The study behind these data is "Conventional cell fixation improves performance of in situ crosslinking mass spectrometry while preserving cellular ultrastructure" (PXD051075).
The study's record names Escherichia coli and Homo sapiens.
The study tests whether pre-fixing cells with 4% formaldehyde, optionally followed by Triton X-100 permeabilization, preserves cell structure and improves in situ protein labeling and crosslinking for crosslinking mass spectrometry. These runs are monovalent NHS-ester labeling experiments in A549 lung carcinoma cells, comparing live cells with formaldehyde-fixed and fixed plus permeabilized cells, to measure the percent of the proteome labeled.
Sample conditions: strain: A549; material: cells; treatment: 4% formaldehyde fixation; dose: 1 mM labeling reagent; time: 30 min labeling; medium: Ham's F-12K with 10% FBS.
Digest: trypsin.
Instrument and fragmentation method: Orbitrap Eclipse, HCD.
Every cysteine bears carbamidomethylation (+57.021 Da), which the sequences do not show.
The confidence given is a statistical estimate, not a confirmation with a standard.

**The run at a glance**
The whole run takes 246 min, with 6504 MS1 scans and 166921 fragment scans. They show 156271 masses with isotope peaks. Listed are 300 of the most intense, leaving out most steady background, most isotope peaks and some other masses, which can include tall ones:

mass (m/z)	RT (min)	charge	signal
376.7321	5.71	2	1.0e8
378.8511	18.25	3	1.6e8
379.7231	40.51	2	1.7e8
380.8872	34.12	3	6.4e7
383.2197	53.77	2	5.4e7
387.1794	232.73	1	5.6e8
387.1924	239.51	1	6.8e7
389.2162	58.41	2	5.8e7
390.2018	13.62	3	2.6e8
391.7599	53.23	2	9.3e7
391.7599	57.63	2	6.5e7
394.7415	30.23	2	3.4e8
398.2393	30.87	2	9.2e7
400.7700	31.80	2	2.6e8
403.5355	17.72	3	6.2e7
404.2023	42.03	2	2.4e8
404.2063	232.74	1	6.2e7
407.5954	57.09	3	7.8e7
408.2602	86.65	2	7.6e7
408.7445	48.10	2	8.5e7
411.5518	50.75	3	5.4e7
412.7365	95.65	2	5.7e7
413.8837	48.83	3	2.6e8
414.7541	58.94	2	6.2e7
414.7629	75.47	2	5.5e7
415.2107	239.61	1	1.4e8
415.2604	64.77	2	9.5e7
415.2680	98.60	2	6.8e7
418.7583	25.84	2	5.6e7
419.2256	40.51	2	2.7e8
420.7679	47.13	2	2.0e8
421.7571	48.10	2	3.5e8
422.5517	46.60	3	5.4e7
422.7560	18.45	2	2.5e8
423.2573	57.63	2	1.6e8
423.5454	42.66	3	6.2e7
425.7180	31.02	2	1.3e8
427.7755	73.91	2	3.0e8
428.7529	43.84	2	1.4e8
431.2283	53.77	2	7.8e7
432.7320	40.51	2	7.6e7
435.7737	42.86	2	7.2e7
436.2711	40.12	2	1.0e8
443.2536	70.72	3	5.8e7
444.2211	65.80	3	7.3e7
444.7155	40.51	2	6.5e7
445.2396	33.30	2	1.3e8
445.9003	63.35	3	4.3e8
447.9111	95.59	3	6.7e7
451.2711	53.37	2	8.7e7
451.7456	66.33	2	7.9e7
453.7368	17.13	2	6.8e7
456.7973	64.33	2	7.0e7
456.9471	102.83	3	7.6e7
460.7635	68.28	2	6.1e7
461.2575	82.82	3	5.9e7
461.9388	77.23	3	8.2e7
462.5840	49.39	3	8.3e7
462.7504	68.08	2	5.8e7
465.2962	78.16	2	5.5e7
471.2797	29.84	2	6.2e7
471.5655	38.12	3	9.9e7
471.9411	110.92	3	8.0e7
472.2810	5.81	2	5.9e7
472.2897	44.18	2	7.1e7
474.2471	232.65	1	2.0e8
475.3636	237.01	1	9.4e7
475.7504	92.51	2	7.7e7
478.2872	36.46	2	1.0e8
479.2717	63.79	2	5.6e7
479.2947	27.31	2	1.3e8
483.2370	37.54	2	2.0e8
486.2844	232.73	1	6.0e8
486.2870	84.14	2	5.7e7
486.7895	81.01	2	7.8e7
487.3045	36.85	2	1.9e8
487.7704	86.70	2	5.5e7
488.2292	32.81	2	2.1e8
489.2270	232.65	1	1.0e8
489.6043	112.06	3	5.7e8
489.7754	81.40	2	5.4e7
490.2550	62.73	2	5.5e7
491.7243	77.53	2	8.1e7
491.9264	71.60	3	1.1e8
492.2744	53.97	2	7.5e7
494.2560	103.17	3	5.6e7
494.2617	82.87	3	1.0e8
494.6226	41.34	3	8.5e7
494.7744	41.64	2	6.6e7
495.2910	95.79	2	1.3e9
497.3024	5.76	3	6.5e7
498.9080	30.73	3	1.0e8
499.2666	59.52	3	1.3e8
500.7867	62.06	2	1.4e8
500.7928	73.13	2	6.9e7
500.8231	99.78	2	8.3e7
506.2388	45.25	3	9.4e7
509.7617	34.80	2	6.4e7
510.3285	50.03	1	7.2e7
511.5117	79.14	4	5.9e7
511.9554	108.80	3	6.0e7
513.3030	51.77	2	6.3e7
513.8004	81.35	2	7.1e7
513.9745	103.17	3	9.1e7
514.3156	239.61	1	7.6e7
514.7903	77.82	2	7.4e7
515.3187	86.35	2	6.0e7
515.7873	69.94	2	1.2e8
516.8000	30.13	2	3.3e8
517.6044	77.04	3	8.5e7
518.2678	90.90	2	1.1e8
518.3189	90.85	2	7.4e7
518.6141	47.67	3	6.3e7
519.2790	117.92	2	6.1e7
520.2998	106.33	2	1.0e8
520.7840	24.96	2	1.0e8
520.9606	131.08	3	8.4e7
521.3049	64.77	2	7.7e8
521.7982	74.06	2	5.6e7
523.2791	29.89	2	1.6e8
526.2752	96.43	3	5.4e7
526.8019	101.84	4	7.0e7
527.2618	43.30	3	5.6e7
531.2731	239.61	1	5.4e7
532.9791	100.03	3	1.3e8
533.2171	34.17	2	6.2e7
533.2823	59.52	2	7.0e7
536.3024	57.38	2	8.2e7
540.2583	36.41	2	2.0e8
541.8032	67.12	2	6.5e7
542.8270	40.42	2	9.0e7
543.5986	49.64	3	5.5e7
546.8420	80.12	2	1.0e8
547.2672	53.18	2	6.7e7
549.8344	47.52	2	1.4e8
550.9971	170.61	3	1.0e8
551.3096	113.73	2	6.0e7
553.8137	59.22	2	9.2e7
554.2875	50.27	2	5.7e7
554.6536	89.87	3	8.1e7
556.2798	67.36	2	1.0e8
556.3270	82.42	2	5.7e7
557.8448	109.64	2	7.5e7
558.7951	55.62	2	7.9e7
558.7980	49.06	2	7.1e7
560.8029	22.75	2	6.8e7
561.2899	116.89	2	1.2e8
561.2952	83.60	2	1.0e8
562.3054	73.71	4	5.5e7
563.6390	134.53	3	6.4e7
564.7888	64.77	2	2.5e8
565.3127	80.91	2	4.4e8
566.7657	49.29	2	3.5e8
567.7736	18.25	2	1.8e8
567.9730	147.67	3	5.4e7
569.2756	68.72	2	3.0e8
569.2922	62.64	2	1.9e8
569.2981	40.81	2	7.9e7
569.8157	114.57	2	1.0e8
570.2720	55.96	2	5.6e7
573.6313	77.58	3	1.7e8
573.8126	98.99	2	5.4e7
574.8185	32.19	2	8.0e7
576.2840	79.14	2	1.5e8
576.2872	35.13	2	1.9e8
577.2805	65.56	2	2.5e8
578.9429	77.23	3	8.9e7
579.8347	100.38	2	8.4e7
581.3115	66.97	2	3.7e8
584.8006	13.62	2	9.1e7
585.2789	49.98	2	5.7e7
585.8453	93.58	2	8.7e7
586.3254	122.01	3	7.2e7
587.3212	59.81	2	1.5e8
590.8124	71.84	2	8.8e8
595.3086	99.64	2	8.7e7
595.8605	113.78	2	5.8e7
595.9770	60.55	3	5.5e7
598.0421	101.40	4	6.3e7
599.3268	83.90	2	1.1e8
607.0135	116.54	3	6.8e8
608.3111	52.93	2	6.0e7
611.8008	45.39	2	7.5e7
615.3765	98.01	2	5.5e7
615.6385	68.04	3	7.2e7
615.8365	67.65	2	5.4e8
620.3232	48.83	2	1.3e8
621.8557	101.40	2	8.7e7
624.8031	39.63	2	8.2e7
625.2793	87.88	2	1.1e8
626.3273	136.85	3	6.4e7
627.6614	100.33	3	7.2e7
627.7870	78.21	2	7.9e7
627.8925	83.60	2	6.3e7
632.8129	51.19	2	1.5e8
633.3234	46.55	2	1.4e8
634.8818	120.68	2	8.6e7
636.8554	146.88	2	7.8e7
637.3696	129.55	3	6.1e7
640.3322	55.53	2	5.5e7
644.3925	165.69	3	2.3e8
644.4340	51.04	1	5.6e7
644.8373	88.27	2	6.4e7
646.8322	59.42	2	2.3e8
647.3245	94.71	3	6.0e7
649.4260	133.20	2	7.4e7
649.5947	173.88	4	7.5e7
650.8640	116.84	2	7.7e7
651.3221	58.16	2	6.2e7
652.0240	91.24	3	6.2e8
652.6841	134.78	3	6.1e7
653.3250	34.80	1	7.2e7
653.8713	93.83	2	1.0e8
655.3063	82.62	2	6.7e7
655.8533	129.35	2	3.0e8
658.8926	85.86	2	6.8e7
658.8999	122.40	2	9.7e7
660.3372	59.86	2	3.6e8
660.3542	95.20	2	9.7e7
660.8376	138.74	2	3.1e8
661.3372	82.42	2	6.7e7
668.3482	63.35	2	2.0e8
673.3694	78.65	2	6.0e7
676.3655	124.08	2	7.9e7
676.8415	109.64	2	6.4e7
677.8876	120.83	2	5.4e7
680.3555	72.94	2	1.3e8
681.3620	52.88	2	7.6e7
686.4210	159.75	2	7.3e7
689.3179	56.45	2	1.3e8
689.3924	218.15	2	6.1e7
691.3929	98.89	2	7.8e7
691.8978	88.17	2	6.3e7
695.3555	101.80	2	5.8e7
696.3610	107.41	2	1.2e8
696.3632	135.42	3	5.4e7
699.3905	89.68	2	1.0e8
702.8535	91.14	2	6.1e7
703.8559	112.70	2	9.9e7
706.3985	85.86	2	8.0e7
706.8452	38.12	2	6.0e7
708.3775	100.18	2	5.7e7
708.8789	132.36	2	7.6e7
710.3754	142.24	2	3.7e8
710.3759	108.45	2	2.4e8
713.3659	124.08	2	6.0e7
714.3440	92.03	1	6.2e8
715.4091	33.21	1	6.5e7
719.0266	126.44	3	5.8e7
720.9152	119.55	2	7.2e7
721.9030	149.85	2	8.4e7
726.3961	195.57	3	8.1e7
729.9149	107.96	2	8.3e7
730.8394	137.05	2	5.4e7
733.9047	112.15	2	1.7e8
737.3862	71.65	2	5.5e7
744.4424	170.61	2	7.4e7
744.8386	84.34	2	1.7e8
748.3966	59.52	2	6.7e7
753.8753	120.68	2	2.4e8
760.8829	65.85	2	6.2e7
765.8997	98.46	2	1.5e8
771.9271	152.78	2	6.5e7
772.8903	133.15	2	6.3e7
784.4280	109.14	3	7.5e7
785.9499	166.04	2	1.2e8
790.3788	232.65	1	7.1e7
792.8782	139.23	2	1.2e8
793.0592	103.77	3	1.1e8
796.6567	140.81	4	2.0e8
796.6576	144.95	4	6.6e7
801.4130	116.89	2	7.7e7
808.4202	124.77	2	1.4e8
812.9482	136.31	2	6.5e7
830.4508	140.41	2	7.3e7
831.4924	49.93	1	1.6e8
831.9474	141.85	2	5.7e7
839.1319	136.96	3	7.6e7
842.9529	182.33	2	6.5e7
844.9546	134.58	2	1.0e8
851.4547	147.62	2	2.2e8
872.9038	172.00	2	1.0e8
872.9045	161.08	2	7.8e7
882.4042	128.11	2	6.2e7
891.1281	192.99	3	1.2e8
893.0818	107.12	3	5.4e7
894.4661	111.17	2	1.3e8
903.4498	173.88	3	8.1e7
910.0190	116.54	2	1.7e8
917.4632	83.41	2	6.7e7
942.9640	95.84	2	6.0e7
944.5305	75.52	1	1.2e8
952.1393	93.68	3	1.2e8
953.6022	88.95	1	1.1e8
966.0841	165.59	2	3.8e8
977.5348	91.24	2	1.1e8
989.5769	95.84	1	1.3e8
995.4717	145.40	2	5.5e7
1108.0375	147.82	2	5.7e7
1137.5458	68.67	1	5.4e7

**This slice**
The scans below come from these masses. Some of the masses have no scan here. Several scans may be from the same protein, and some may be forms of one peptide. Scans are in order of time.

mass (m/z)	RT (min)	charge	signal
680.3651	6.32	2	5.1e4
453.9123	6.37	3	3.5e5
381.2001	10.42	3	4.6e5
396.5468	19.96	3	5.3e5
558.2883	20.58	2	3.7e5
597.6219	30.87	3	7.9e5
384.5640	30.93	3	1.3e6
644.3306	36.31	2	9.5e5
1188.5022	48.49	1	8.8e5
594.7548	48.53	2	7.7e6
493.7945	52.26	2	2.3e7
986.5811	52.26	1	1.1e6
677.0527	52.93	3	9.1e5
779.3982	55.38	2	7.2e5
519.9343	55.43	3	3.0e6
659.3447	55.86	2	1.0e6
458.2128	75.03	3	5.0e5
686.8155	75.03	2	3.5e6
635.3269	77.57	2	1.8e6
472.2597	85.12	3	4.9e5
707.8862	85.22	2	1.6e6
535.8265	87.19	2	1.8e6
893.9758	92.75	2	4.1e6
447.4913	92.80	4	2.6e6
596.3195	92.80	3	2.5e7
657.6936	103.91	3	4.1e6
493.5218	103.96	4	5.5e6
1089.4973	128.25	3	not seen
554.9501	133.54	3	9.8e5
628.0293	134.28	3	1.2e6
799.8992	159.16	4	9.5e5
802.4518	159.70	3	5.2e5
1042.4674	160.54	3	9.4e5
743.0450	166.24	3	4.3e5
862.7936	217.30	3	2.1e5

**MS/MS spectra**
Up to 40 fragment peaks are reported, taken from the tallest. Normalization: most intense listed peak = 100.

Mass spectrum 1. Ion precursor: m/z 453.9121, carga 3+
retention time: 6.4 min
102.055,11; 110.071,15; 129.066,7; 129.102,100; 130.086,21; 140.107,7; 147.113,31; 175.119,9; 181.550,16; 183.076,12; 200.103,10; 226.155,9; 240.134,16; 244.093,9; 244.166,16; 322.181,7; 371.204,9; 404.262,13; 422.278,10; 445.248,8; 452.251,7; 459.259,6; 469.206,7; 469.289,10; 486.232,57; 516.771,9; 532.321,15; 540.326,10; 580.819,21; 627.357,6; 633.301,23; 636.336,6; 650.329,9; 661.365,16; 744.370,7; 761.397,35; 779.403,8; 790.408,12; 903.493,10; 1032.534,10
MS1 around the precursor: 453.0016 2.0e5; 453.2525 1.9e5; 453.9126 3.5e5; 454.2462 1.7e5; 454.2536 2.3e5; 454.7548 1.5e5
Peptide matches:
1. AQKELEEQTRK (almost certain)
From: Radixin (RDX, P35241)
Fragment matches: immonium E at 102.06 | y1-H2O+ at 129.10 | y1-NH3+ at 130.09 | y1+ at 147.11 | b2-NH3+ at 183.08 | b2+ at 200.10 | y5-H2O++ at 322.18 | y3+ at 404.26 | y7++ at 452.25 | y8++ at 516.77 | y4+ at 532.32 | y9++ at 580.82 | y10-NH3++ at 636.34 | y5+ at 661.37 | y6+ at 790.41 | y7+ at 903.49 | y8+ at 1032.53
Probable second peptide in the scan: RVDDFKK (2+, m/z 454.25): b3+ at 371.20 | y3+ at 422.28 | b4+ at 486.23 | b5+ at 633.30 | b6+ at 761.40

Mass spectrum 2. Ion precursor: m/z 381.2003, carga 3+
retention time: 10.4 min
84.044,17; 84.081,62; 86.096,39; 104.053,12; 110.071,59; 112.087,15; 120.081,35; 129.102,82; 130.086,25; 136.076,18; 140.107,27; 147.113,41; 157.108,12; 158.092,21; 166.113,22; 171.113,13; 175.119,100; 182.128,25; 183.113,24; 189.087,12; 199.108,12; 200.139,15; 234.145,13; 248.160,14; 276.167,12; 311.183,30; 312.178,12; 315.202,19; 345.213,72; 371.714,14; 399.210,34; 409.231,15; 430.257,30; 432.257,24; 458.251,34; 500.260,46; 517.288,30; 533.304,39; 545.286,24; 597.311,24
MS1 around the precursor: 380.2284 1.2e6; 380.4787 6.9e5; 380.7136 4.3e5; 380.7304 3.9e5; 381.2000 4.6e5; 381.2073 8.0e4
Peptide matches:
1. RPGFSPTSHR (almost certain)
From: General transcription factor 3C polypeptide 2 (GTF3C2, Q8WUA4)
Fragment matches: immonium H at 110.07 | immonium R-NH3 at 112.09 | immonium F at 120.08 | y1-H2O+ at 157.11 | y1-NH3+ at 158.09 | y1+ at 175.12 | b3+ at 311.18 | y2+ at 312.18 | y3+ at 399.21 | a4+ at 430.26 | b4+ at 458.25 | y4+ at 500.26 | a5+ at 517.29 | b5+ at 545.29 | y5+ at 597.31

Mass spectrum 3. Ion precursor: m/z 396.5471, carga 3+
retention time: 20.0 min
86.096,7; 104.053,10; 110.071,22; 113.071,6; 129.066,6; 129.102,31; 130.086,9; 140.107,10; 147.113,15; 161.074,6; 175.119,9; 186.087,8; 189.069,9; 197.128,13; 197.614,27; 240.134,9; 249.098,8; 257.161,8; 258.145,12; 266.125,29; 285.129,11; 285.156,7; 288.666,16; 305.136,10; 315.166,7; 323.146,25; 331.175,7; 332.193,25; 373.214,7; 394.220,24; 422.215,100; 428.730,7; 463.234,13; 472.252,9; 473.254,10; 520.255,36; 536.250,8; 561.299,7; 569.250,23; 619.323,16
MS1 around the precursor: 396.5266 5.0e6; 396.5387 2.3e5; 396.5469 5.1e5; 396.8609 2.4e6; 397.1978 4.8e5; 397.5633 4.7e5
Peptide matches:
1. EIAEK(+56.03)EKER (less likely)
2. EAIAELEREK (less likely)
From: Radixin (RDX, P35241), if the peptide is right
Fragment matches (best match): immonium L/I at 86.10 | y1+ at 175.12 | y5++ at 373.21 | y6-H2O++ at 428.73 | y7++ at 473.25 | y4+ at 561.30

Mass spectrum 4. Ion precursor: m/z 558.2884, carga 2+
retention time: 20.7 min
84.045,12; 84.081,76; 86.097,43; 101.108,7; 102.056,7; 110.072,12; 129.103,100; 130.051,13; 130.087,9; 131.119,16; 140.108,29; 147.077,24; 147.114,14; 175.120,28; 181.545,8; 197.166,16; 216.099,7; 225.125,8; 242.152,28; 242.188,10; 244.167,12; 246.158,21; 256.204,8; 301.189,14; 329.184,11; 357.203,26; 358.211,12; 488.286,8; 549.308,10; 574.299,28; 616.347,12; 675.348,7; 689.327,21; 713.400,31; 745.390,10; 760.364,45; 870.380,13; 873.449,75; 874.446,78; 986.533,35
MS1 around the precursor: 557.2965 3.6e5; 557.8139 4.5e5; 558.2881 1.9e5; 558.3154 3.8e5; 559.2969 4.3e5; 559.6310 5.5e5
Peptide matches:
1. LQEQEK(+56.03)ER (about even)
From: Hepatocyte growth factor-regulated tyrosine kinase substrate (HGS, O14964), if the peptide is right
Fragment matches: immonium E-H2O at 84.05 | immonium L/I at 86.10 | immonium E at 102.06 | y1+ at 175.12 | b2-NH3+ at 225.13 | b2+ at 242.15 | y3+ at 488.29 | y5+ at 745.39

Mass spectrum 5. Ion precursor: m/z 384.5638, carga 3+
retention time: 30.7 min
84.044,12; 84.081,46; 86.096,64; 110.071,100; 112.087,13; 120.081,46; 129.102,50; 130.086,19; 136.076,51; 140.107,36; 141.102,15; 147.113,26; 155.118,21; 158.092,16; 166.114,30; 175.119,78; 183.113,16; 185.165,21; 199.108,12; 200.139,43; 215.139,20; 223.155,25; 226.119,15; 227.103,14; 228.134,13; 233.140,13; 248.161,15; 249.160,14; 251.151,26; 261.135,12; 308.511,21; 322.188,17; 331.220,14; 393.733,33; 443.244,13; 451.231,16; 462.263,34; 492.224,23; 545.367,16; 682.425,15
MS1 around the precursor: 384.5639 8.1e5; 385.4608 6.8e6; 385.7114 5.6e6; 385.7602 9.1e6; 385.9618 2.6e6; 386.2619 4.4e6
Peptide matches:
1. VLEQHK(+56.03)LTK (more likely than not)
From: Radixin (RDX, P35241), if the peptide is right
Fragment matches: immonium E-H2O at 84.04 | immonium K-NH3 at 84.08 | immonium L/I at 86.10 | immonium H at 110.07 | y1-H2O+ at 129.10 | y1-NH3+ at 130.09 | y1+ at 147.11 | a2+ at 185.17 | y2+ at 248.16 | y4+ at 545.37 | y5+ at 682.43

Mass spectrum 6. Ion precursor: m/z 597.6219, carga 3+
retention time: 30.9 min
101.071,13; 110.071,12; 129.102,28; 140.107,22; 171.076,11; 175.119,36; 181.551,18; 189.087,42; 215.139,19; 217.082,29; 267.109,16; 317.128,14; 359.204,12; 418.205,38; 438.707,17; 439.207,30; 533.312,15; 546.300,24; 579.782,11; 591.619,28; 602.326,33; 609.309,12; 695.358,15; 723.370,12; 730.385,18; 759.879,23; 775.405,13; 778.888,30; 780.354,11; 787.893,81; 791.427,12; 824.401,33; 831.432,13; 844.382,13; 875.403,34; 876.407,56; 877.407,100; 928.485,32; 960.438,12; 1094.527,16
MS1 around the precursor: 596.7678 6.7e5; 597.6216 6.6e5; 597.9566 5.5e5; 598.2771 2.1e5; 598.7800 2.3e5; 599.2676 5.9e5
Peptide matches:
1. SEEERVTETQK(+56.03)NER (highly likely)
From: Radixin (RDX, P35241)
Fragment matches: immonium Q at 101.07 | y1+ at 175.12 | a2+ at 189.09 | b2+ at 217.08 | y3+ at 418.21 | parent-H2O+++ at 591.62 | y4+ at 602.33 | y11++ at 723.37 | y5+ at 730.39 | y12-H2O++ at 778.89 | y12++ at 787.89 | y6+ at 831.43

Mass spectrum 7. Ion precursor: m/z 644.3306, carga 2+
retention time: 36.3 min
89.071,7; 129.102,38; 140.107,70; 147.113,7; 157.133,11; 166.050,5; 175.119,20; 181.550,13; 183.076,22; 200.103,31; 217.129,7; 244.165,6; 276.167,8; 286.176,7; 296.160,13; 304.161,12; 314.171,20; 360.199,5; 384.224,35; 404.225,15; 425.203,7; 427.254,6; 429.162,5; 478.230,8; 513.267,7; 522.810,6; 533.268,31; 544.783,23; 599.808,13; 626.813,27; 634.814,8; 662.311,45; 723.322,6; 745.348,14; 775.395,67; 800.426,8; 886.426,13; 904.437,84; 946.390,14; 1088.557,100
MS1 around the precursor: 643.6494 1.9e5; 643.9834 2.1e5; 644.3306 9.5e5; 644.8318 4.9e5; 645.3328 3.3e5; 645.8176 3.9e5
Peptide matches:
1. AQK(+56.03)ELEEQTR (highly likely)
From: Radixin (RDX, P35241)
Fragment matches: y1+ at 175.12 | b2-NH3+ at 183.08 | b2+ at 200.10 | y2+ at 276.17 | internal K(+56.03)E-CO at 286.18 | internal K(+56.03)E-H2O at 296.16 | internal K(+56.03)E at 314.17 | b3+ at 384.22 | y3+ at 404.23 | internal K(+56.03)EL at 427.25 | b4+ at 513.27 | y4+ at 533.27 | y8++ at 544.78 | y9-H2O++ at 599.81 | y5+ at 662.31 | y6+ at 775.40 | y7-H2O+ at 886.43 | y7+ at 904.44 | y8+ at 1088.56

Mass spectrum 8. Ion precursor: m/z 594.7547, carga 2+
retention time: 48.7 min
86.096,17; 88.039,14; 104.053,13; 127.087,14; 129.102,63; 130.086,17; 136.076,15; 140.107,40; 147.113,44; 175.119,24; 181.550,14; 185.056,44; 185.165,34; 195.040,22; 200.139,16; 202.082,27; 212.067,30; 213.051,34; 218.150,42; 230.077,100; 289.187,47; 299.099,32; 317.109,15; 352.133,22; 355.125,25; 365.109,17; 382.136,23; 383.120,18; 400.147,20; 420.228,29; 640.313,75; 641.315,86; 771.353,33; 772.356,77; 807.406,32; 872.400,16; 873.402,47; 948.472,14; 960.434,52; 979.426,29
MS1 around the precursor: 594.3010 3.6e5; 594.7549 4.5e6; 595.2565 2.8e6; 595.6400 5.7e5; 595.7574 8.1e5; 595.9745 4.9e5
Peptide matches:
1. DNSTMGYMAAK (almost certain)
From: Heat shock protein HSP 90-alpha (HSP90AA1, P07900)
Fragment matches: a1+ at 88.04 | immonium M at 104.05 | y1-H2O+ at 129.10 | y1-NH3+ at 130.09 | immonium Y at 136.08 | y1+ at 147.11 | y2-H2O+ at 200.14 | a2+ at 202.08 | b2-H2O+ at 212.07 | b2-NH3+ at 213.05 | y2+ at 218.15 | b2+ at 230.08 | y3+ at 289.19 | b3-H2O+ at 299.10 | b3+ at 317.11 | internal MGY at 352.13 | b4-H2O+ at 400.15 | y4+ at 420.23 | y6+ at 640.31 | y7+ at 771.35 | y8+ at 872.40

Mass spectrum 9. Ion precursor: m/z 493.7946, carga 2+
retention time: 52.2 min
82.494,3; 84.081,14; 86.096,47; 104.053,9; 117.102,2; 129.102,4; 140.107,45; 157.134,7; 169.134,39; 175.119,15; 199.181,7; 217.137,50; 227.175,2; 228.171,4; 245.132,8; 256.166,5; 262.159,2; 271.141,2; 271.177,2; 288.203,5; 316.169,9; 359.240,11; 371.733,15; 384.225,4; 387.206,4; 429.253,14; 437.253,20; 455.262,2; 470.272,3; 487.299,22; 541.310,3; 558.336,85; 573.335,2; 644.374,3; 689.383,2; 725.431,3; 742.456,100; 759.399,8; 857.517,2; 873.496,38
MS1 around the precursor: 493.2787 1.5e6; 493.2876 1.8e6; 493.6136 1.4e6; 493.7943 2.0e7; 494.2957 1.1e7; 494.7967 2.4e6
Peptide matches:
1. IMK(+56.03)AQALR (highly likely)
From: Heat shock protein HSP 90-alpha (HSP90AA1, P07900) (or a close relative)
Fragment matches: immonium L/I at 86.10 | immonium M at 104.05 | y1+ at 175.12 | a2+ at 217.14 | internal K(+56.03)A-CO at 228.17 | b2+ at 245.13 | internal K(+56.03)A at 256.17 | internal AQA at 271.14 | y2-NH3+ at 271.18 | y2+ at 288.20 | internal MK(+56.03) at 316.17 | y3+ at 359.24 | y6++ at 371.73 | internal K(+56.03)AQ at 384.23 | internal MK(+56.03)A at 387.21 | b3+ at 429.25 | y7++ at 437.25 | internal K(+56.03)AQA at 455.26 | y4-NH3+ at 470.27 | y4+ at 487.30 | y5-NH3+ at 541.31 | y5+ at 558.34 | y6-NH3+ at 725.43 | y6+ at 742.46 | y7+ at 873.50

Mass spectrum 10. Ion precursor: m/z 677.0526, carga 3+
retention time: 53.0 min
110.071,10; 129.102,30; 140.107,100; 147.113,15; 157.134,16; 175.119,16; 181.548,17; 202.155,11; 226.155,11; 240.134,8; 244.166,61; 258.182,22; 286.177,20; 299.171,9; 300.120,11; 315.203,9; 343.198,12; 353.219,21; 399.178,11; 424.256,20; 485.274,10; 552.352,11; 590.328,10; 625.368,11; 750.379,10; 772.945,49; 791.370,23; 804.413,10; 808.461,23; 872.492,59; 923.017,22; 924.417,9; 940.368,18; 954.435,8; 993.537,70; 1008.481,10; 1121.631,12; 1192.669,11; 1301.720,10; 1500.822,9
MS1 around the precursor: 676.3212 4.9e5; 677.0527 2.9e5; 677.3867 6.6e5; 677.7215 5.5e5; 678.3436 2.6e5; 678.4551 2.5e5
Peptide matches:
1. K(+56.03)TGAAPAK(+56.03)AKPAEAPAAAAPK (highly likely)
From: Dihydrolipoyllysine-residue succinyltransferase component of 2-oxoglutarate dehydrogenase complex, mitochondrial (DLST, P36957)
Fragment matches: y1-H2O+ at 129.10 | y1+ at 147.11 | a1+ at 157.13 | y2-H2O+ at 226.16 | internal AAP at 240.13 | y2+ at 244.17 | a2+ at 258.18 | b2+ at 286.18 | y3+ at 315.20 | b3+ at 343.20 | internal PAK(+56.03) at 353.22 | internal APAK(+56.03) at 424.26 | b5+ at 485.27 | internal PAK(+56.03)AK at 552.35 | y7+ at 625.37 | y16++ at 772.95 | y17++ at 808.46 | y19++ at 872.49 | y20++ at 923.02 | y11+ at 993.54 | y12+ at 1121.63 | y13+ at 1192.67

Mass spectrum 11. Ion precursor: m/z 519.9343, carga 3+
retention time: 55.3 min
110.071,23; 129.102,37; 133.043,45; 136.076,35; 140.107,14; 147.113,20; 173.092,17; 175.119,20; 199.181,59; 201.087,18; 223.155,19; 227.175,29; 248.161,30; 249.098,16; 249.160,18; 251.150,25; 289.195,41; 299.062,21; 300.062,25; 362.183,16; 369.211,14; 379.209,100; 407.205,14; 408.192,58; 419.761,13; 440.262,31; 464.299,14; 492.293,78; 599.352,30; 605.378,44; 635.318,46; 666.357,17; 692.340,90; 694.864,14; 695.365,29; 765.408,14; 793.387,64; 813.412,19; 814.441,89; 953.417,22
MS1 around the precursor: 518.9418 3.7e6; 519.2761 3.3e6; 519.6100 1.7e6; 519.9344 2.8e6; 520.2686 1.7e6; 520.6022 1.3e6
Peptide matches:
1. IQHILCTGNLCTK (almost certain)
From: Vacuolar protein sorting-associated protein 29 (VPS29, Q9UBQ0)
Fragment matches: immonium H at 110.07 | y1-H2O+ at 129.10 | immonium C(cam) at 133.04 | y1+ at 147.11 | internal IL-CO at 199.18 | internal HI-CO at 223.16 | internal IL at 227.18 | y2+ at 248.16 | internal HI at 251.15 | b3-NH3+ at 362.18 | b3+ at 379.21 | y3+ at 408.19 | a4+ at 464.30 | b4+ at 492.29 | b5+ at 605.38 | y5+ at 635.32 | y6+ at 692.34 | b6+ at 765.41 | y7+ at 793.39 | y8+ at 953.42

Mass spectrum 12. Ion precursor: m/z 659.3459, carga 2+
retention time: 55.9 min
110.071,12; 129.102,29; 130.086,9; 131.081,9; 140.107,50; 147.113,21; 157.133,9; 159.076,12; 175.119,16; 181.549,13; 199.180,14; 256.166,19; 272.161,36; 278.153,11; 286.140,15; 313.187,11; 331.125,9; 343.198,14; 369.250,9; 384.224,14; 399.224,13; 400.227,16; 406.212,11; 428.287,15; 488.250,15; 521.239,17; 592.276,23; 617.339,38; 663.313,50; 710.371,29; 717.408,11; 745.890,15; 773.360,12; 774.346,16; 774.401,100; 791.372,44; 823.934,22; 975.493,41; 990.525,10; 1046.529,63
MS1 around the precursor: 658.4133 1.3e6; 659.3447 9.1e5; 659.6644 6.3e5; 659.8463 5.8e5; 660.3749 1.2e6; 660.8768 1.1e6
Peptide matches:
1. SAIAK(+56.03)QAADQMK (highly likely)
From: Radixin (RDX, P35241)
Fragment matches: y1-H2O+ at 129.10 | y1-NH3+ at 130.09 | a2+ at 131.08 | y1+ at 147.11 | b2+ at 159.08 | internal AK(+56.03) at 256.17 | b3+ at 272.16 | y2+ at 278.15 | internal K(+56.03)Q at 313.19 | b4+ at 343.20 | internal IAK(+56.03) at 369.25 | internal AK(+56.03)Q at 384.22 | y3+ at 406.21 | y8++ at 488.25 | y4+ at 521.24 | y5+ at 592.28 | y6+ at 663.31 | y7-H2O+ at 773.36 | y7-NH3+ at 774.35 | y7+ at 791.37 | y8+ at 975.49 | y9+ at 1046.53

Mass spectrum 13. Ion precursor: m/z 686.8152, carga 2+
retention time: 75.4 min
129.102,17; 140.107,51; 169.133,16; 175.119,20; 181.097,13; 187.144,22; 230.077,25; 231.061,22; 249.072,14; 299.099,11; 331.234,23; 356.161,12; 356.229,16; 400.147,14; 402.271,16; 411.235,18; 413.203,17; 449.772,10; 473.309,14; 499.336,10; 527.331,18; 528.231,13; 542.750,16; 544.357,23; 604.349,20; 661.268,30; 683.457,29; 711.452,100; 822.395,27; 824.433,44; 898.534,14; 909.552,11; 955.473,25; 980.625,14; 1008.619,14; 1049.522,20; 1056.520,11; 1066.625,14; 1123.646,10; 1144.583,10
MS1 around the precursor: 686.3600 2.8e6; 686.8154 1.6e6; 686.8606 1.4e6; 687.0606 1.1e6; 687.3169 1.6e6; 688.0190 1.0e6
Against scan 8, this peptide measures about 184.12 Da heavier. The peaks in common include that scan's b2+. Shifted by that mass: scan 8's y1+ to 331.23 (y2+ here), y2+ to 402.27 (y3+ here), y3+ to 473.31 (y4+ here), y4+ to 604.35 (y5+ here), y6+ to 824.43 (y7+ here).
Peptide matches:
1. DNSTMGYMAAK(+56.03)K (highly likely)
From: Heat shock protein HSP 90-alpha (HSP90AA1, P07900)
Fragment matches: y1-H2O+ at 129.10 | b2+ at 230.08 | b3-H2O+ at 299.10 | y2+ at 331.23 | b4-H2O+ at 400.15 | y3+ at 402.27 | y4+ at 473.31 | y5+ at 604.35 | y7+ at 824.43 | y8+ at 955.47 | y9+ at 1056.52

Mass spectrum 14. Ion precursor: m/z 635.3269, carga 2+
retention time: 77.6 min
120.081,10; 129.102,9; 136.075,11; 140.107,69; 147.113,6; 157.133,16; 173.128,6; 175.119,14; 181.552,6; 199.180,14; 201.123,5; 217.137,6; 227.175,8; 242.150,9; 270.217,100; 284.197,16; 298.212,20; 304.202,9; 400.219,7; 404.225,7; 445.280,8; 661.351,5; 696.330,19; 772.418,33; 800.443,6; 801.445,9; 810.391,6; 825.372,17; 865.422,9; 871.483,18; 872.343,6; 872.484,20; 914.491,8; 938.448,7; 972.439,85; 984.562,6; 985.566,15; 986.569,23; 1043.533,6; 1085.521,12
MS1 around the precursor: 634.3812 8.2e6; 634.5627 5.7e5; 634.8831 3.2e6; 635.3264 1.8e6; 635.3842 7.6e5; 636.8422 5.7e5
Peptide matches:
1. K(+56.03)IFEYETQR (highly likely)
From: Emerin (EMD, P50402)
Fragment matches: immonium F at 120.08 | immonium Y at 136.08 | a1+ at 157.13 | y1+ at 175.12 | a2+ at 270.22 | b2+ at 298.21 | y3+ at 404.23 | b3+ at 445.28 | y5+ at 696.33 | y6+ at 825.37 | y7+ at 972.44 | y8+ at 1085.52

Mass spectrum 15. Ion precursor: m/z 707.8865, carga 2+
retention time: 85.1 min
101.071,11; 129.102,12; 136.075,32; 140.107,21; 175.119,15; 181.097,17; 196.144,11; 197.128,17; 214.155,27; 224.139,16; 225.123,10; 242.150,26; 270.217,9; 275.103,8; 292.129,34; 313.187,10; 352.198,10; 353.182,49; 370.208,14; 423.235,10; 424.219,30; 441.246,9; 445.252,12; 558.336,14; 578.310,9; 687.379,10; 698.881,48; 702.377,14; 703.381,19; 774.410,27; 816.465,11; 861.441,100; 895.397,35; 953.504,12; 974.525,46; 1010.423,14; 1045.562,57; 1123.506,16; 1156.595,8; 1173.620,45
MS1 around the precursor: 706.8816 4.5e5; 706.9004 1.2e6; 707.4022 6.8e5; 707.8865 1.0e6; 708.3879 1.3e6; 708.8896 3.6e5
Peptide matches:
1. QLQALSSELAQAR (almost certain)
From: Radixin (RDX, P35241)
Fragment matches: a1+ at 101.07 | y1+ at 175.12 | a2+ at 214.16 | b2-H2O+ at 224.14 | b2-NH3+ at 225.12 | b2+ at 242.15 | internal LQA at 313.19 | b3-H2O+ at 352.20 | b3-NH3+ at 353.18 | b3+ at 370.21 | b4-H2O+ at 423.24 | b4-NH3+ at 424.22 | b4+ at 441.25 | y4+ at 445.25 | y5+ at 558.34 | y11-H2O++ at 578.31 | y6+ at 687.38 | parent-H2O++ at 698.88 | y7+ at 774.41 | y8+ at 861.44 | y9+ at 974.53 | y10+ at 1045.56 | y11-NH3+ at 1156.60 | y11+ at 1173.62

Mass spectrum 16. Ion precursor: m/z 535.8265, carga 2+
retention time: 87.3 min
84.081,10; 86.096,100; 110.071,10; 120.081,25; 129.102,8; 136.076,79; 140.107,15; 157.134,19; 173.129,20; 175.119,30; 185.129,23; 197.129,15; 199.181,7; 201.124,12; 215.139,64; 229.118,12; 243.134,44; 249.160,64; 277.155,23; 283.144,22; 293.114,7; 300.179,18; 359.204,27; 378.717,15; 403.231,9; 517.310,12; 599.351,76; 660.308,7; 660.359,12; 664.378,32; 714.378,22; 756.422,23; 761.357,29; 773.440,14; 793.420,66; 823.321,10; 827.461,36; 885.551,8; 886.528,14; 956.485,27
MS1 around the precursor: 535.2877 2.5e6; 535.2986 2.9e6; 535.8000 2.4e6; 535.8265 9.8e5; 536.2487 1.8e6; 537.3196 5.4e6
Peptide matches:
1. IALLEEAK(+56.03)K (about even)
From: Radixin (RDX, P35241), if the peptide is right
Fragment matches: immonium K-NH3 at 84.08 | immonium L/I at 86.10 | y1-H2O+ at 129.10 | a2+ at 157.13 | b2+ at 185.13 | y6-NH3++ at 378.72 | y5+ at 660.36 | y6-NH3+ at 756.42 | y6+ at 773.44 | y7+ at 886.53

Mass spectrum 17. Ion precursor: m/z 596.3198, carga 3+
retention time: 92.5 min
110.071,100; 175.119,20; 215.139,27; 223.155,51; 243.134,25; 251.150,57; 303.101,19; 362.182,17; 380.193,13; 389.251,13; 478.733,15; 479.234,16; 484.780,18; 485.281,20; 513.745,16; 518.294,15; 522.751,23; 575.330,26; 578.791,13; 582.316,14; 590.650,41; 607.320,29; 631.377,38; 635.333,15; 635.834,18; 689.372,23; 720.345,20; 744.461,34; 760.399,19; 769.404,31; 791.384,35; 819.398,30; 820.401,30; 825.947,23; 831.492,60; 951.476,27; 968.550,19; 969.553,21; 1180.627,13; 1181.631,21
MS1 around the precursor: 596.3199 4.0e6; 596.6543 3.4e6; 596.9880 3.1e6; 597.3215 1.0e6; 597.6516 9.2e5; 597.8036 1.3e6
Peptide matches:
1. HLEINPDHSIIETLR (almost certain)
From: Heat shock protein HSP 90-alpha (HSP90AA1, P07900)
Fragment matches: immonium H at 110.07 | y1+ at 175.12 | internal TL at 215.14 | a2+ at 223.16 | internal LE at 243.13 | b2+ at 251.15 | b3-H2O+ at 362.18 | b3+ at 380.19 | y3+ at 389.25 | b8++ at 478.73 | b8++ isotope at 479.23 | y8++ at 484.78 | y8++ isotope at 485.28 | y4+ at 518.29 | b10++ at 578.79 | b5+ at 607.32 | y5+ at 631.38 | b11++ at 635.33 | b11++ isotope at 635.83 | y6+ at 744.46 | b7+ at 819.40 | b7+ isotope at 820.40 | y7+ at 831.49 | y8+ at 968.55 | y8+ isotope at 969.55 | y10+ at 1180.63

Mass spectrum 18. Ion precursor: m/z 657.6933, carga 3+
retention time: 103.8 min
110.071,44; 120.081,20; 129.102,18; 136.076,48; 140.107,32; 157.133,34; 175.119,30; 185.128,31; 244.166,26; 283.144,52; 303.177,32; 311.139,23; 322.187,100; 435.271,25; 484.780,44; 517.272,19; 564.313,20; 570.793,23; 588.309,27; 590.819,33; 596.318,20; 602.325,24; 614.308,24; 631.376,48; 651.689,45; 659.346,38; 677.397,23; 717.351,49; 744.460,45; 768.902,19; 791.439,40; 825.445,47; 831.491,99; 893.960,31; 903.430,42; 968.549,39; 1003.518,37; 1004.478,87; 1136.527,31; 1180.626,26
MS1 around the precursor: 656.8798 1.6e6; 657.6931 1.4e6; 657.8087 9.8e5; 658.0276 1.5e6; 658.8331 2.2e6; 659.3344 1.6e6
Against scan 17, the neutral mass is about 184.12 Da heavier. The peaks in common include scan 17's y1+, y5+, y6+, y7+, y8+, y8++ and y10+. Shifted by that mass, divided by the ion's charge: that scan's b2+ to 435.27 (b3+ here), b3+ to 564.31 (b4+ here), b5+ to 791.44 (b6+ here), b7+ to 1003.52 (b8+ here), b8++ to 570.79 (b9++ here).
Peptide matches:
1. K(+56.03)HLEINPDHSIIETLR (highly likely)
From: Heat shock protein HSP 90-alpha (HSP90AA1, P07900)
Fragment matches: immonium H at 110.07 | a1+ at 157.13 | y1+ at 175.12 | b2+ at 322.19 | b3+ at 435.27 | y8++ at 484.78 | b4+ at 564.31 | b9++ at 570.79 | y10++ at 590.82 | y15+++ at 596.32 | b10++ at 614.31 | y5+ at 631.38 | parent-H2O+++ at 651.69 | b5+ at 677.40 | y6+ at 744.46 | y13++ at 768.90 | b6+ at 791.44 | y14++ at 825.45 | y7+ at 831.49 | y8+ at 968.55 | b8+ at 1003.52 | y10+ at 1180.63

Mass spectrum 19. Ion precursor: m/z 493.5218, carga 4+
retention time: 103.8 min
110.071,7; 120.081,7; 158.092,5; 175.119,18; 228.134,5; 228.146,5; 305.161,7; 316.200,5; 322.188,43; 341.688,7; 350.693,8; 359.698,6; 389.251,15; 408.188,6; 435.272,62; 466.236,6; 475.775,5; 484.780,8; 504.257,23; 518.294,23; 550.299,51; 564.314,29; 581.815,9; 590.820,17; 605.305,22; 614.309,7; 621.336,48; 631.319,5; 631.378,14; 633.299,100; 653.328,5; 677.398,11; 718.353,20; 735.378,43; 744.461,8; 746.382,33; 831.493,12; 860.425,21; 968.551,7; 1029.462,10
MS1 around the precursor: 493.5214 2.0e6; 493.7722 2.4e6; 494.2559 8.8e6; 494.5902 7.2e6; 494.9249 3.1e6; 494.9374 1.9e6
The same neutral mass as scan 18, at another charge and at about the same time. Shared peaks include scan 18's b10++, y1+, y5+, y6+, y7+, y8+, y8++ and y10++.
Peptide matches:
1. K(+56.03)HLEINPDHSIIETLR (highly likely)
2. (+56.03)-KHLEINPDHSIIETLR (less likely)
From: Heat shock protein HSP 90-alpha (HSP90AA1, P07900)
Fragment matches (best match): immonium H at 110.07 | y1-NH3+ at 158.09 | y1+ at 175.12 | internal IN at 228.13 | b2-NH3+ at 305.16 | b2+ at 322.19 | y3+ at 389.25 | b3+ at 435.27 | y8-H2O++ at 475.78 | y8++ at 484.78 | y4+ at 518.29 | b4+ at 564.31 | y10-H2O++ at 581.82 | y10++ at 590.82 | b10-H2O++ at 605.31 | b10++ at 614.31 | y5+ at 631.38 | b5+ at 677.40 | y6+ at 744.46 | y7+ at 831.49 | y8+ at 968.55

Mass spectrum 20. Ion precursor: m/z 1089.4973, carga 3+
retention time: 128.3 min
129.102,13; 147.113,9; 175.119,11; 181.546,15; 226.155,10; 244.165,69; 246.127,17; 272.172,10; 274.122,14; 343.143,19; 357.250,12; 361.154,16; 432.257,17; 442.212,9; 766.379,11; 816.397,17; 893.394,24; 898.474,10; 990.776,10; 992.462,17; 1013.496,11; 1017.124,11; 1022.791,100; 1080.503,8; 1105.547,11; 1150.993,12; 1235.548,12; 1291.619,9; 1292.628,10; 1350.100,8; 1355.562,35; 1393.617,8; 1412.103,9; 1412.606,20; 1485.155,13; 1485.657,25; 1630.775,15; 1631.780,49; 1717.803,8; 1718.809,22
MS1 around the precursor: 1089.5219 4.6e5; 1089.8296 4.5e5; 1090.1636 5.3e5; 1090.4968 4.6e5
Peptide matches:
1. LSPPSSSAASSYSFSDLNSTRGDADMYDLPK (about even)
From: Emerin (EMD, P50402), if the peptide is right
Fragment matches: y1-H2O+ at 129.10 | y1+ at 147.11 | y2-H2O+ at 226.16 | y2+ at 244.17 | y3+ at 357.25 | y6+ at 766.38 | y29+++ at 1022.79 | y28++ at 1485.16 | y28++ isotope at 1485.66

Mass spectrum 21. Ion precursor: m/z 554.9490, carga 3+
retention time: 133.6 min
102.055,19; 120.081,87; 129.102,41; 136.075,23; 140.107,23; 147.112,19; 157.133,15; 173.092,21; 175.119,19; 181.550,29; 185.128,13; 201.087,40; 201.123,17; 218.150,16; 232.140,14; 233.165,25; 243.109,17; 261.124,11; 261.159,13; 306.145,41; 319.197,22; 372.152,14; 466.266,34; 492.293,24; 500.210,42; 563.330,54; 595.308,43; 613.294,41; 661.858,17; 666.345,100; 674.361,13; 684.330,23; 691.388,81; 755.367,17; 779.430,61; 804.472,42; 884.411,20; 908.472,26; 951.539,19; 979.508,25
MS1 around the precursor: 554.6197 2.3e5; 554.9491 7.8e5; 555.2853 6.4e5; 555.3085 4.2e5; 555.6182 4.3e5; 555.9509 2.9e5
Peptide matches:
1. NQEQLAAELAEFTAK (almost certain)
From: Radixin (RDX, P35241)
Fragment matches: immonium E at 102.06 | immonium F at 120.08 | y1-H2O+ at 129.10 | y1+ at 147.11 | internal LA-CO at 157.13 | internal TA at 173.09 | internal LA at 185.13 | internal AE at 201.09 | y2-NH3+ at 201.12 | y2+ at 218.15 | b2+ at 243.11 | y3+ at 319.20 | b3+ at 372.15 | y4+ at 466.27 | b4+ at 500.21 | y5+ at 595.31 | b5+ at 613.29 | y6+ at 666.35 | b6+ at 684.33 | b7+ at 755.37 | y7+ at 779.43 | b8+ at 884.41 | y8+ at 908.47 | y9+ at 979.51

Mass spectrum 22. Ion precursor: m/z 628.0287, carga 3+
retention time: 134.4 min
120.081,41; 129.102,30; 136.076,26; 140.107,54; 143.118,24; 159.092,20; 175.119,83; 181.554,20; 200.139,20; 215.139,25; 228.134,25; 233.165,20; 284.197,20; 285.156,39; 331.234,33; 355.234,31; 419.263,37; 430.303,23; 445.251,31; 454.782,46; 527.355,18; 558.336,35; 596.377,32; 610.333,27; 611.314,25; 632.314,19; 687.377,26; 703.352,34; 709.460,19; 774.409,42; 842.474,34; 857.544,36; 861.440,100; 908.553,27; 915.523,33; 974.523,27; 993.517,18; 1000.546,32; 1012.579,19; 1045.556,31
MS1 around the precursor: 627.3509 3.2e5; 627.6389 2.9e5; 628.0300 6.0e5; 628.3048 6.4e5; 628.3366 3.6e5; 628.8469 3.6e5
Against scan 15, this peptide measures about 467.31 Da heavier. Shared peaks include scan 15's y1+, y4+, y5+, y6+, y7+, y8+, y9+ and y10+. Shifted by that mass: scan 15's b2+ to 709.46 (b5+ here), b4+ to 908.55 (b7+ here).
Peptide matches:
1. VK(+56.03)K(+56.03)QLQALSSELAQAR (more likely than not)
From: Radixin (RDX, P35241), if the peptide is right
Fragment matches: y1+ at 175.12 | b2+ at 284.20 | b5++ at 355.23 | b6++ at 419.26 | y4+ at 445.25 | b7++ at 454.78 | y5+ at 558.34 | b4+ at 596.38 | y6+ at 687.38 | b5+ at 709.46 | y7+ at 774.41 | y8+ at 861.44 | b7+ at 908.55 | y9+ at 974.52 | y10+ at 1045.56

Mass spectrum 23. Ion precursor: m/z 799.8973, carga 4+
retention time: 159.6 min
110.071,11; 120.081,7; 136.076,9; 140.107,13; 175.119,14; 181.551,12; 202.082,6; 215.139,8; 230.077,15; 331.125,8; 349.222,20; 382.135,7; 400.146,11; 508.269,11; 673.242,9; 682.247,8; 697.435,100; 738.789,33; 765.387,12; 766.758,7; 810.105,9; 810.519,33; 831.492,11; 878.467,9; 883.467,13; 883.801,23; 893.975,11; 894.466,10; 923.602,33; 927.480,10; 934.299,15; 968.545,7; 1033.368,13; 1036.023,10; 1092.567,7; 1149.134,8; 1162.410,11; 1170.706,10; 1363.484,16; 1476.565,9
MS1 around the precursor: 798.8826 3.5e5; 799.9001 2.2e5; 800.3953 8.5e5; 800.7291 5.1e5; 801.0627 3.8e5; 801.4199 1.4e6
Peptide matches:
1. DNSTMGYMAAK(+56.03)K(+56.03)HLEINPDHSIIETLR (less likely)
From: Heat shock protein HSP 90-alpha (HSP90AA1, P07900), if the peptide is right
Fragment matches: immonium H at 110.07 | immonium Y at 136.08 | y1+ at 175.12 | a2+ at 202.08 | b2+ at 230.08 | b4-H2O+ at 400.15 | y20+++ at 810.11 | y7+ at 831.49 | y22+++ at 883.47 | y22+++ isotope at 883.80 | y15++ at 893.98 | y8+ at 968.55 | y19++ at 1149.13

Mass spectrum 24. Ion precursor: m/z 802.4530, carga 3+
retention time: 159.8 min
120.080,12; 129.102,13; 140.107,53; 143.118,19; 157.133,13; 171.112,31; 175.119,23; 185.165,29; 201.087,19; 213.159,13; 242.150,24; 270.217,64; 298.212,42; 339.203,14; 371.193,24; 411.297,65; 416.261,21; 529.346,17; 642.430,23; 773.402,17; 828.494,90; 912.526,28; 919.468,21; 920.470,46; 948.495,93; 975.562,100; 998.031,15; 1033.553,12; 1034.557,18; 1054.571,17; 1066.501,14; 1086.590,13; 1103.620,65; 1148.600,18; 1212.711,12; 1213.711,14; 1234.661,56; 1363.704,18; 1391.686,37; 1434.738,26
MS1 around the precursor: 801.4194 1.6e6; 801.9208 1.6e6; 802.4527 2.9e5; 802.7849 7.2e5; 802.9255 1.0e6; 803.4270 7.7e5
Peptide matches:
1. K(+56.03)LLVPGK(+56.03)IQHILCTGNLCTK (about even)
From: Vacuolar protein sorting-associated protein 29 (VPS29, Q9UBQ0), if the peptide is right
Fragment matches: y1-H2O+ at 129.10 | a1+ at 157.13 | a2+ at 270.22 | b2+ at 298.21 | internal PGK(+56.03) at 339.20 | b3+ at 411.30 | y16++ at 948.50 | y17++ at 998.03 | y18++ at 1054.57 | y9+ at 1066.50

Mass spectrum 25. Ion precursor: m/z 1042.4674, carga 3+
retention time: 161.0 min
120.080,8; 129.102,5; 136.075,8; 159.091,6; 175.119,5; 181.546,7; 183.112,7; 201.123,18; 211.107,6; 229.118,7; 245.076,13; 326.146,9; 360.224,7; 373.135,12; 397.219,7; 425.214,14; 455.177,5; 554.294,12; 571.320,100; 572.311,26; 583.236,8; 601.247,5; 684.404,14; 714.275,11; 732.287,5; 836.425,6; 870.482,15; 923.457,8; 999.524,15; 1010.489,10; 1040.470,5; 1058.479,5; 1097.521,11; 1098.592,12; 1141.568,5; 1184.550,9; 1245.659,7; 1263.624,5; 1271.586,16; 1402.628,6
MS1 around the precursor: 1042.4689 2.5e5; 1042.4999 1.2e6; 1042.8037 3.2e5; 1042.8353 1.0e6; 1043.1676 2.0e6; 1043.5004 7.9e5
Peptide matches:
1. SSLDLSYYPTSSSTSFMSSSSSSSSWLTR (highly likely)
From: Emerin (EMD, P50402)
Fragment matches: immonium F at 120.08 | immonium Y at 136.08 | immonium W at 159.09 | y1+ at 175.12 | y7+ at 836.43 | y8+ at 923.46 | y9+ at 1010.49 | y10+ at 1097.52 | y11+ at 1184.55 | y12+ at 1271.59 | y13+ at 1402.63

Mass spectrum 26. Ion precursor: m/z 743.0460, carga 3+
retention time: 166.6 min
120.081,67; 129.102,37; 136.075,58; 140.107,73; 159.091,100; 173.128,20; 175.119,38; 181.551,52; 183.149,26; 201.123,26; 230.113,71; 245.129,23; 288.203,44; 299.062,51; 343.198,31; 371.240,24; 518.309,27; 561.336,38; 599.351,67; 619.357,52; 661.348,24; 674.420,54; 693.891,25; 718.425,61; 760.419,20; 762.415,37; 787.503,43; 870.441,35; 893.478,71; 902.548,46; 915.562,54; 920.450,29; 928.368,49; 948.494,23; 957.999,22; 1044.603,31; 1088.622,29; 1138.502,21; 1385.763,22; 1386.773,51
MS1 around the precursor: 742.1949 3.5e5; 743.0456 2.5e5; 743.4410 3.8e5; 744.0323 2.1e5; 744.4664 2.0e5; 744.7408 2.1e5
Peptide matches:
1. FHMYEGYPLWK(+56.03)VTFPVR selected as M+1 (highly likely)
From: Purine nucleoside phosphorylase (PNP, P00491)
Fragment matches: immonium F at 120.08 | immonium Y at 136.08 | immonium W at 159.09 | y1+ at 175.12 | y3+ at 371.24 | y4+ at 518.31 | y5+ at 619.36 | y6+ at 718.43 | y7+ at 902.55 | b7+ at 928.37 | y8+ at 1088.62 | b9+ at 1138.50

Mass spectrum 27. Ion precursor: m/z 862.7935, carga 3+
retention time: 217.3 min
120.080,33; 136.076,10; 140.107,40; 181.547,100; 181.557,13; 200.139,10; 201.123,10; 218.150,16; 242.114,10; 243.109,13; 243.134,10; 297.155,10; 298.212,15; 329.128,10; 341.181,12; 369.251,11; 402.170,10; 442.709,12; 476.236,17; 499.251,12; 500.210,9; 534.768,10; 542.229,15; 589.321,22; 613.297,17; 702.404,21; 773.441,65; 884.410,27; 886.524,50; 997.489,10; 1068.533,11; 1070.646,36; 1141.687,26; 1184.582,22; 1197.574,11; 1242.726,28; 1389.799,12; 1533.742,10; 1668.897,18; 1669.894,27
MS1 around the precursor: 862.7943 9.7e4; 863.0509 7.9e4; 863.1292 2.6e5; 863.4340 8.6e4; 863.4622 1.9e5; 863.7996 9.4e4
Against scan 21, the neutral mass is about 923.53 Da heavier. Shared peaks include scan 21's b2+, b4+, b5+, b8+ and y2+. Moved by the same mass: that scan's y1+ to 1070.65 (y9+ here), y3+ to 1242.73 (y11+ here), y4+ to 1389.80 (y12+ here).
Peptide matches:
1. NQEQLAAELAEFTAK(+56.03)IALLEEAK (highly likely)
From: Radixin (RDX, P35241)
Fragment matches: immonium F at 120.08 | y2-H2O+ at 200.14 | y2-NH3+ at 201.12 | y2+ at 218.15 | b2+ at 243.11 | internal EL at 243.13 | internal K(+56.03)I at 298.21 | internal AK(+56.03)I at 369.25 | y4+ at 476.24 | internal QEQL at 499.25 | b4+ at 500.21 | y5+ at 589.32 | b5+ at 613.30 | y6+ at 702.40 | y7+ at 773.44 | b8+ at 884.41 | y8+ at 886.52 | b9+ at 997.49 | b10+ at 1068.53 | y9+ at 1070.65 | y10+ at 1141.69 | b11+ at 1197.57 | y11+ at 1242.73 | y12+ at 1389.80

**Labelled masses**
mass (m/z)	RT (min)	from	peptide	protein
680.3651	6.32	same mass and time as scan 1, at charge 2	AQKELEEQTRK	RDX
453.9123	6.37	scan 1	AQKELEEQTRK	RDX
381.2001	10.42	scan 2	RPGFSPTSHR	GTF3C2
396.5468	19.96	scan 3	EIAEK(+56.03)EKER (only a guess)	RDX, if the peptide is right
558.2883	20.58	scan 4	LQEQEK(+56.03)ER (only a guess)	HGS, if the peptide is right
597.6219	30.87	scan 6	SEEERVTETQK(+56.03)NER	RDX
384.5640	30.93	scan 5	VLEQHK(+56.03)LTK (uncertain)	RDX, if the peptide is right
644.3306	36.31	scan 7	AQK(+56.03)ELEEQTR	RDX
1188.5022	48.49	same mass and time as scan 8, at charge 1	DNSTMGYMAAK	HSP90AA1
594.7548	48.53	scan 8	DNSTMGYMAAK	HSP90AA1
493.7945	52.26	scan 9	IMK(+56.03)AQALR	HSP90AA1 (or a close relative)
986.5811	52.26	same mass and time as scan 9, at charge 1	IMK(+56.03)AQALR	HSP90AA1 (or a close relative)
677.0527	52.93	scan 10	K(+56.03)TGAAPAK(+56.03)AKPAEAPAAAAPK	DLST
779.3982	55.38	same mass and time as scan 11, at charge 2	IQHILCTGNLCTK	VPS29
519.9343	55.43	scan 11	IQHILCTGNLCTK	VPS29
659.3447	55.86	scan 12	SAIAK(+56.03)QAADQMK	RDX
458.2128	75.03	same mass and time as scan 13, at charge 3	DNSTMGYMAAK(+56.03)K	HSP90AA1
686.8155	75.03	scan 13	DNSTMGYMAAK(+56.03)K	HSP90AA1
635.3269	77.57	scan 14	K(+56.03)IFEYETQR	EMD
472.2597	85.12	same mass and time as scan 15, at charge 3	QLQALSSELAQAR	RDX
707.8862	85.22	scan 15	QLQALSSELAQAR	RDX
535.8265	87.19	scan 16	IALLEEAK(+56.03)K (only a guess)	RDX, if the peptide is right
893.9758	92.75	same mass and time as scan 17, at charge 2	HLEINPDHSIIETLR	HSP90AA1
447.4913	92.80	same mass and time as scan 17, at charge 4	HLEINPDHSIIETLR	HSP90AA1
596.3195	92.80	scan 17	HLEINPDHSIIETLR	HSP90AA1
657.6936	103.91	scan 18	K(+56.03)HLEINPDHSIIETLR	HSP90AA1
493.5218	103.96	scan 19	K(+56.03)HLEINPDHSIIETLR (site uncertain)	HSP90AA1
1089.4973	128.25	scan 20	LSPPSSSAASSYSFSDLNSTRGDADMYDLPK (uncertain)	EMD, if the peptide is right
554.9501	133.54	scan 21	NQEQLAAELAEFTAK	RDX
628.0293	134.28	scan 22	VK(+56.03)K(+56.03)QLQALSSELAQAR (uncertain)	RDX, if the peptide is right
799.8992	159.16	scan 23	DNSTMGYMAAK(+56.03)K(+56.03)HLEINPDHSIIETLR (only a guess)	HSP90AA1, if the peptide is right
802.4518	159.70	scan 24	K(+56.03)LLVPGK(+56.03)IQHILCTGNLCTK (only a guess)	VPS29, if the peptide is right
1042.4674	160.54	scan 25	SSLDLSYYPTSSSTSFMSSSSSSSSWLTR	EMD
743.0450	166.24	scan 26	FHMYEGYPLWK(+56.03)VTFPVR selected as M+1	PNP
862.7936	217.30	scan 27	NQEQLAAELAEFTAK(+56.03)IALLEEAK	RDX

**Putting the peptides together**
- Scans 1, 6, 7, 12, 15, 21 and 27: 7 peptides of Radixin (RDX, P35241). These scans cover residues 361-371, 401-435, 510-523 and 527-539 of its 583 residues. Scans 3, 5, 16 and 22 may belong here too.
- Scans 8, 9, 13, 17, 18 and 19: 5 peptides of Heat shock protein HSP 90-alpha (HSP90AA1, P07900). These scans cover residues 613-647 of its 732 residues. 1 of the peptides could also come from a close relative. Scan 23 may belong here too.
- Scans 14 and 25: 2 peptides of Emerin (EMD, P50402). These scans cover residues 37-45 and 175-203 of its 254 residues. Scan 20 may belong here too.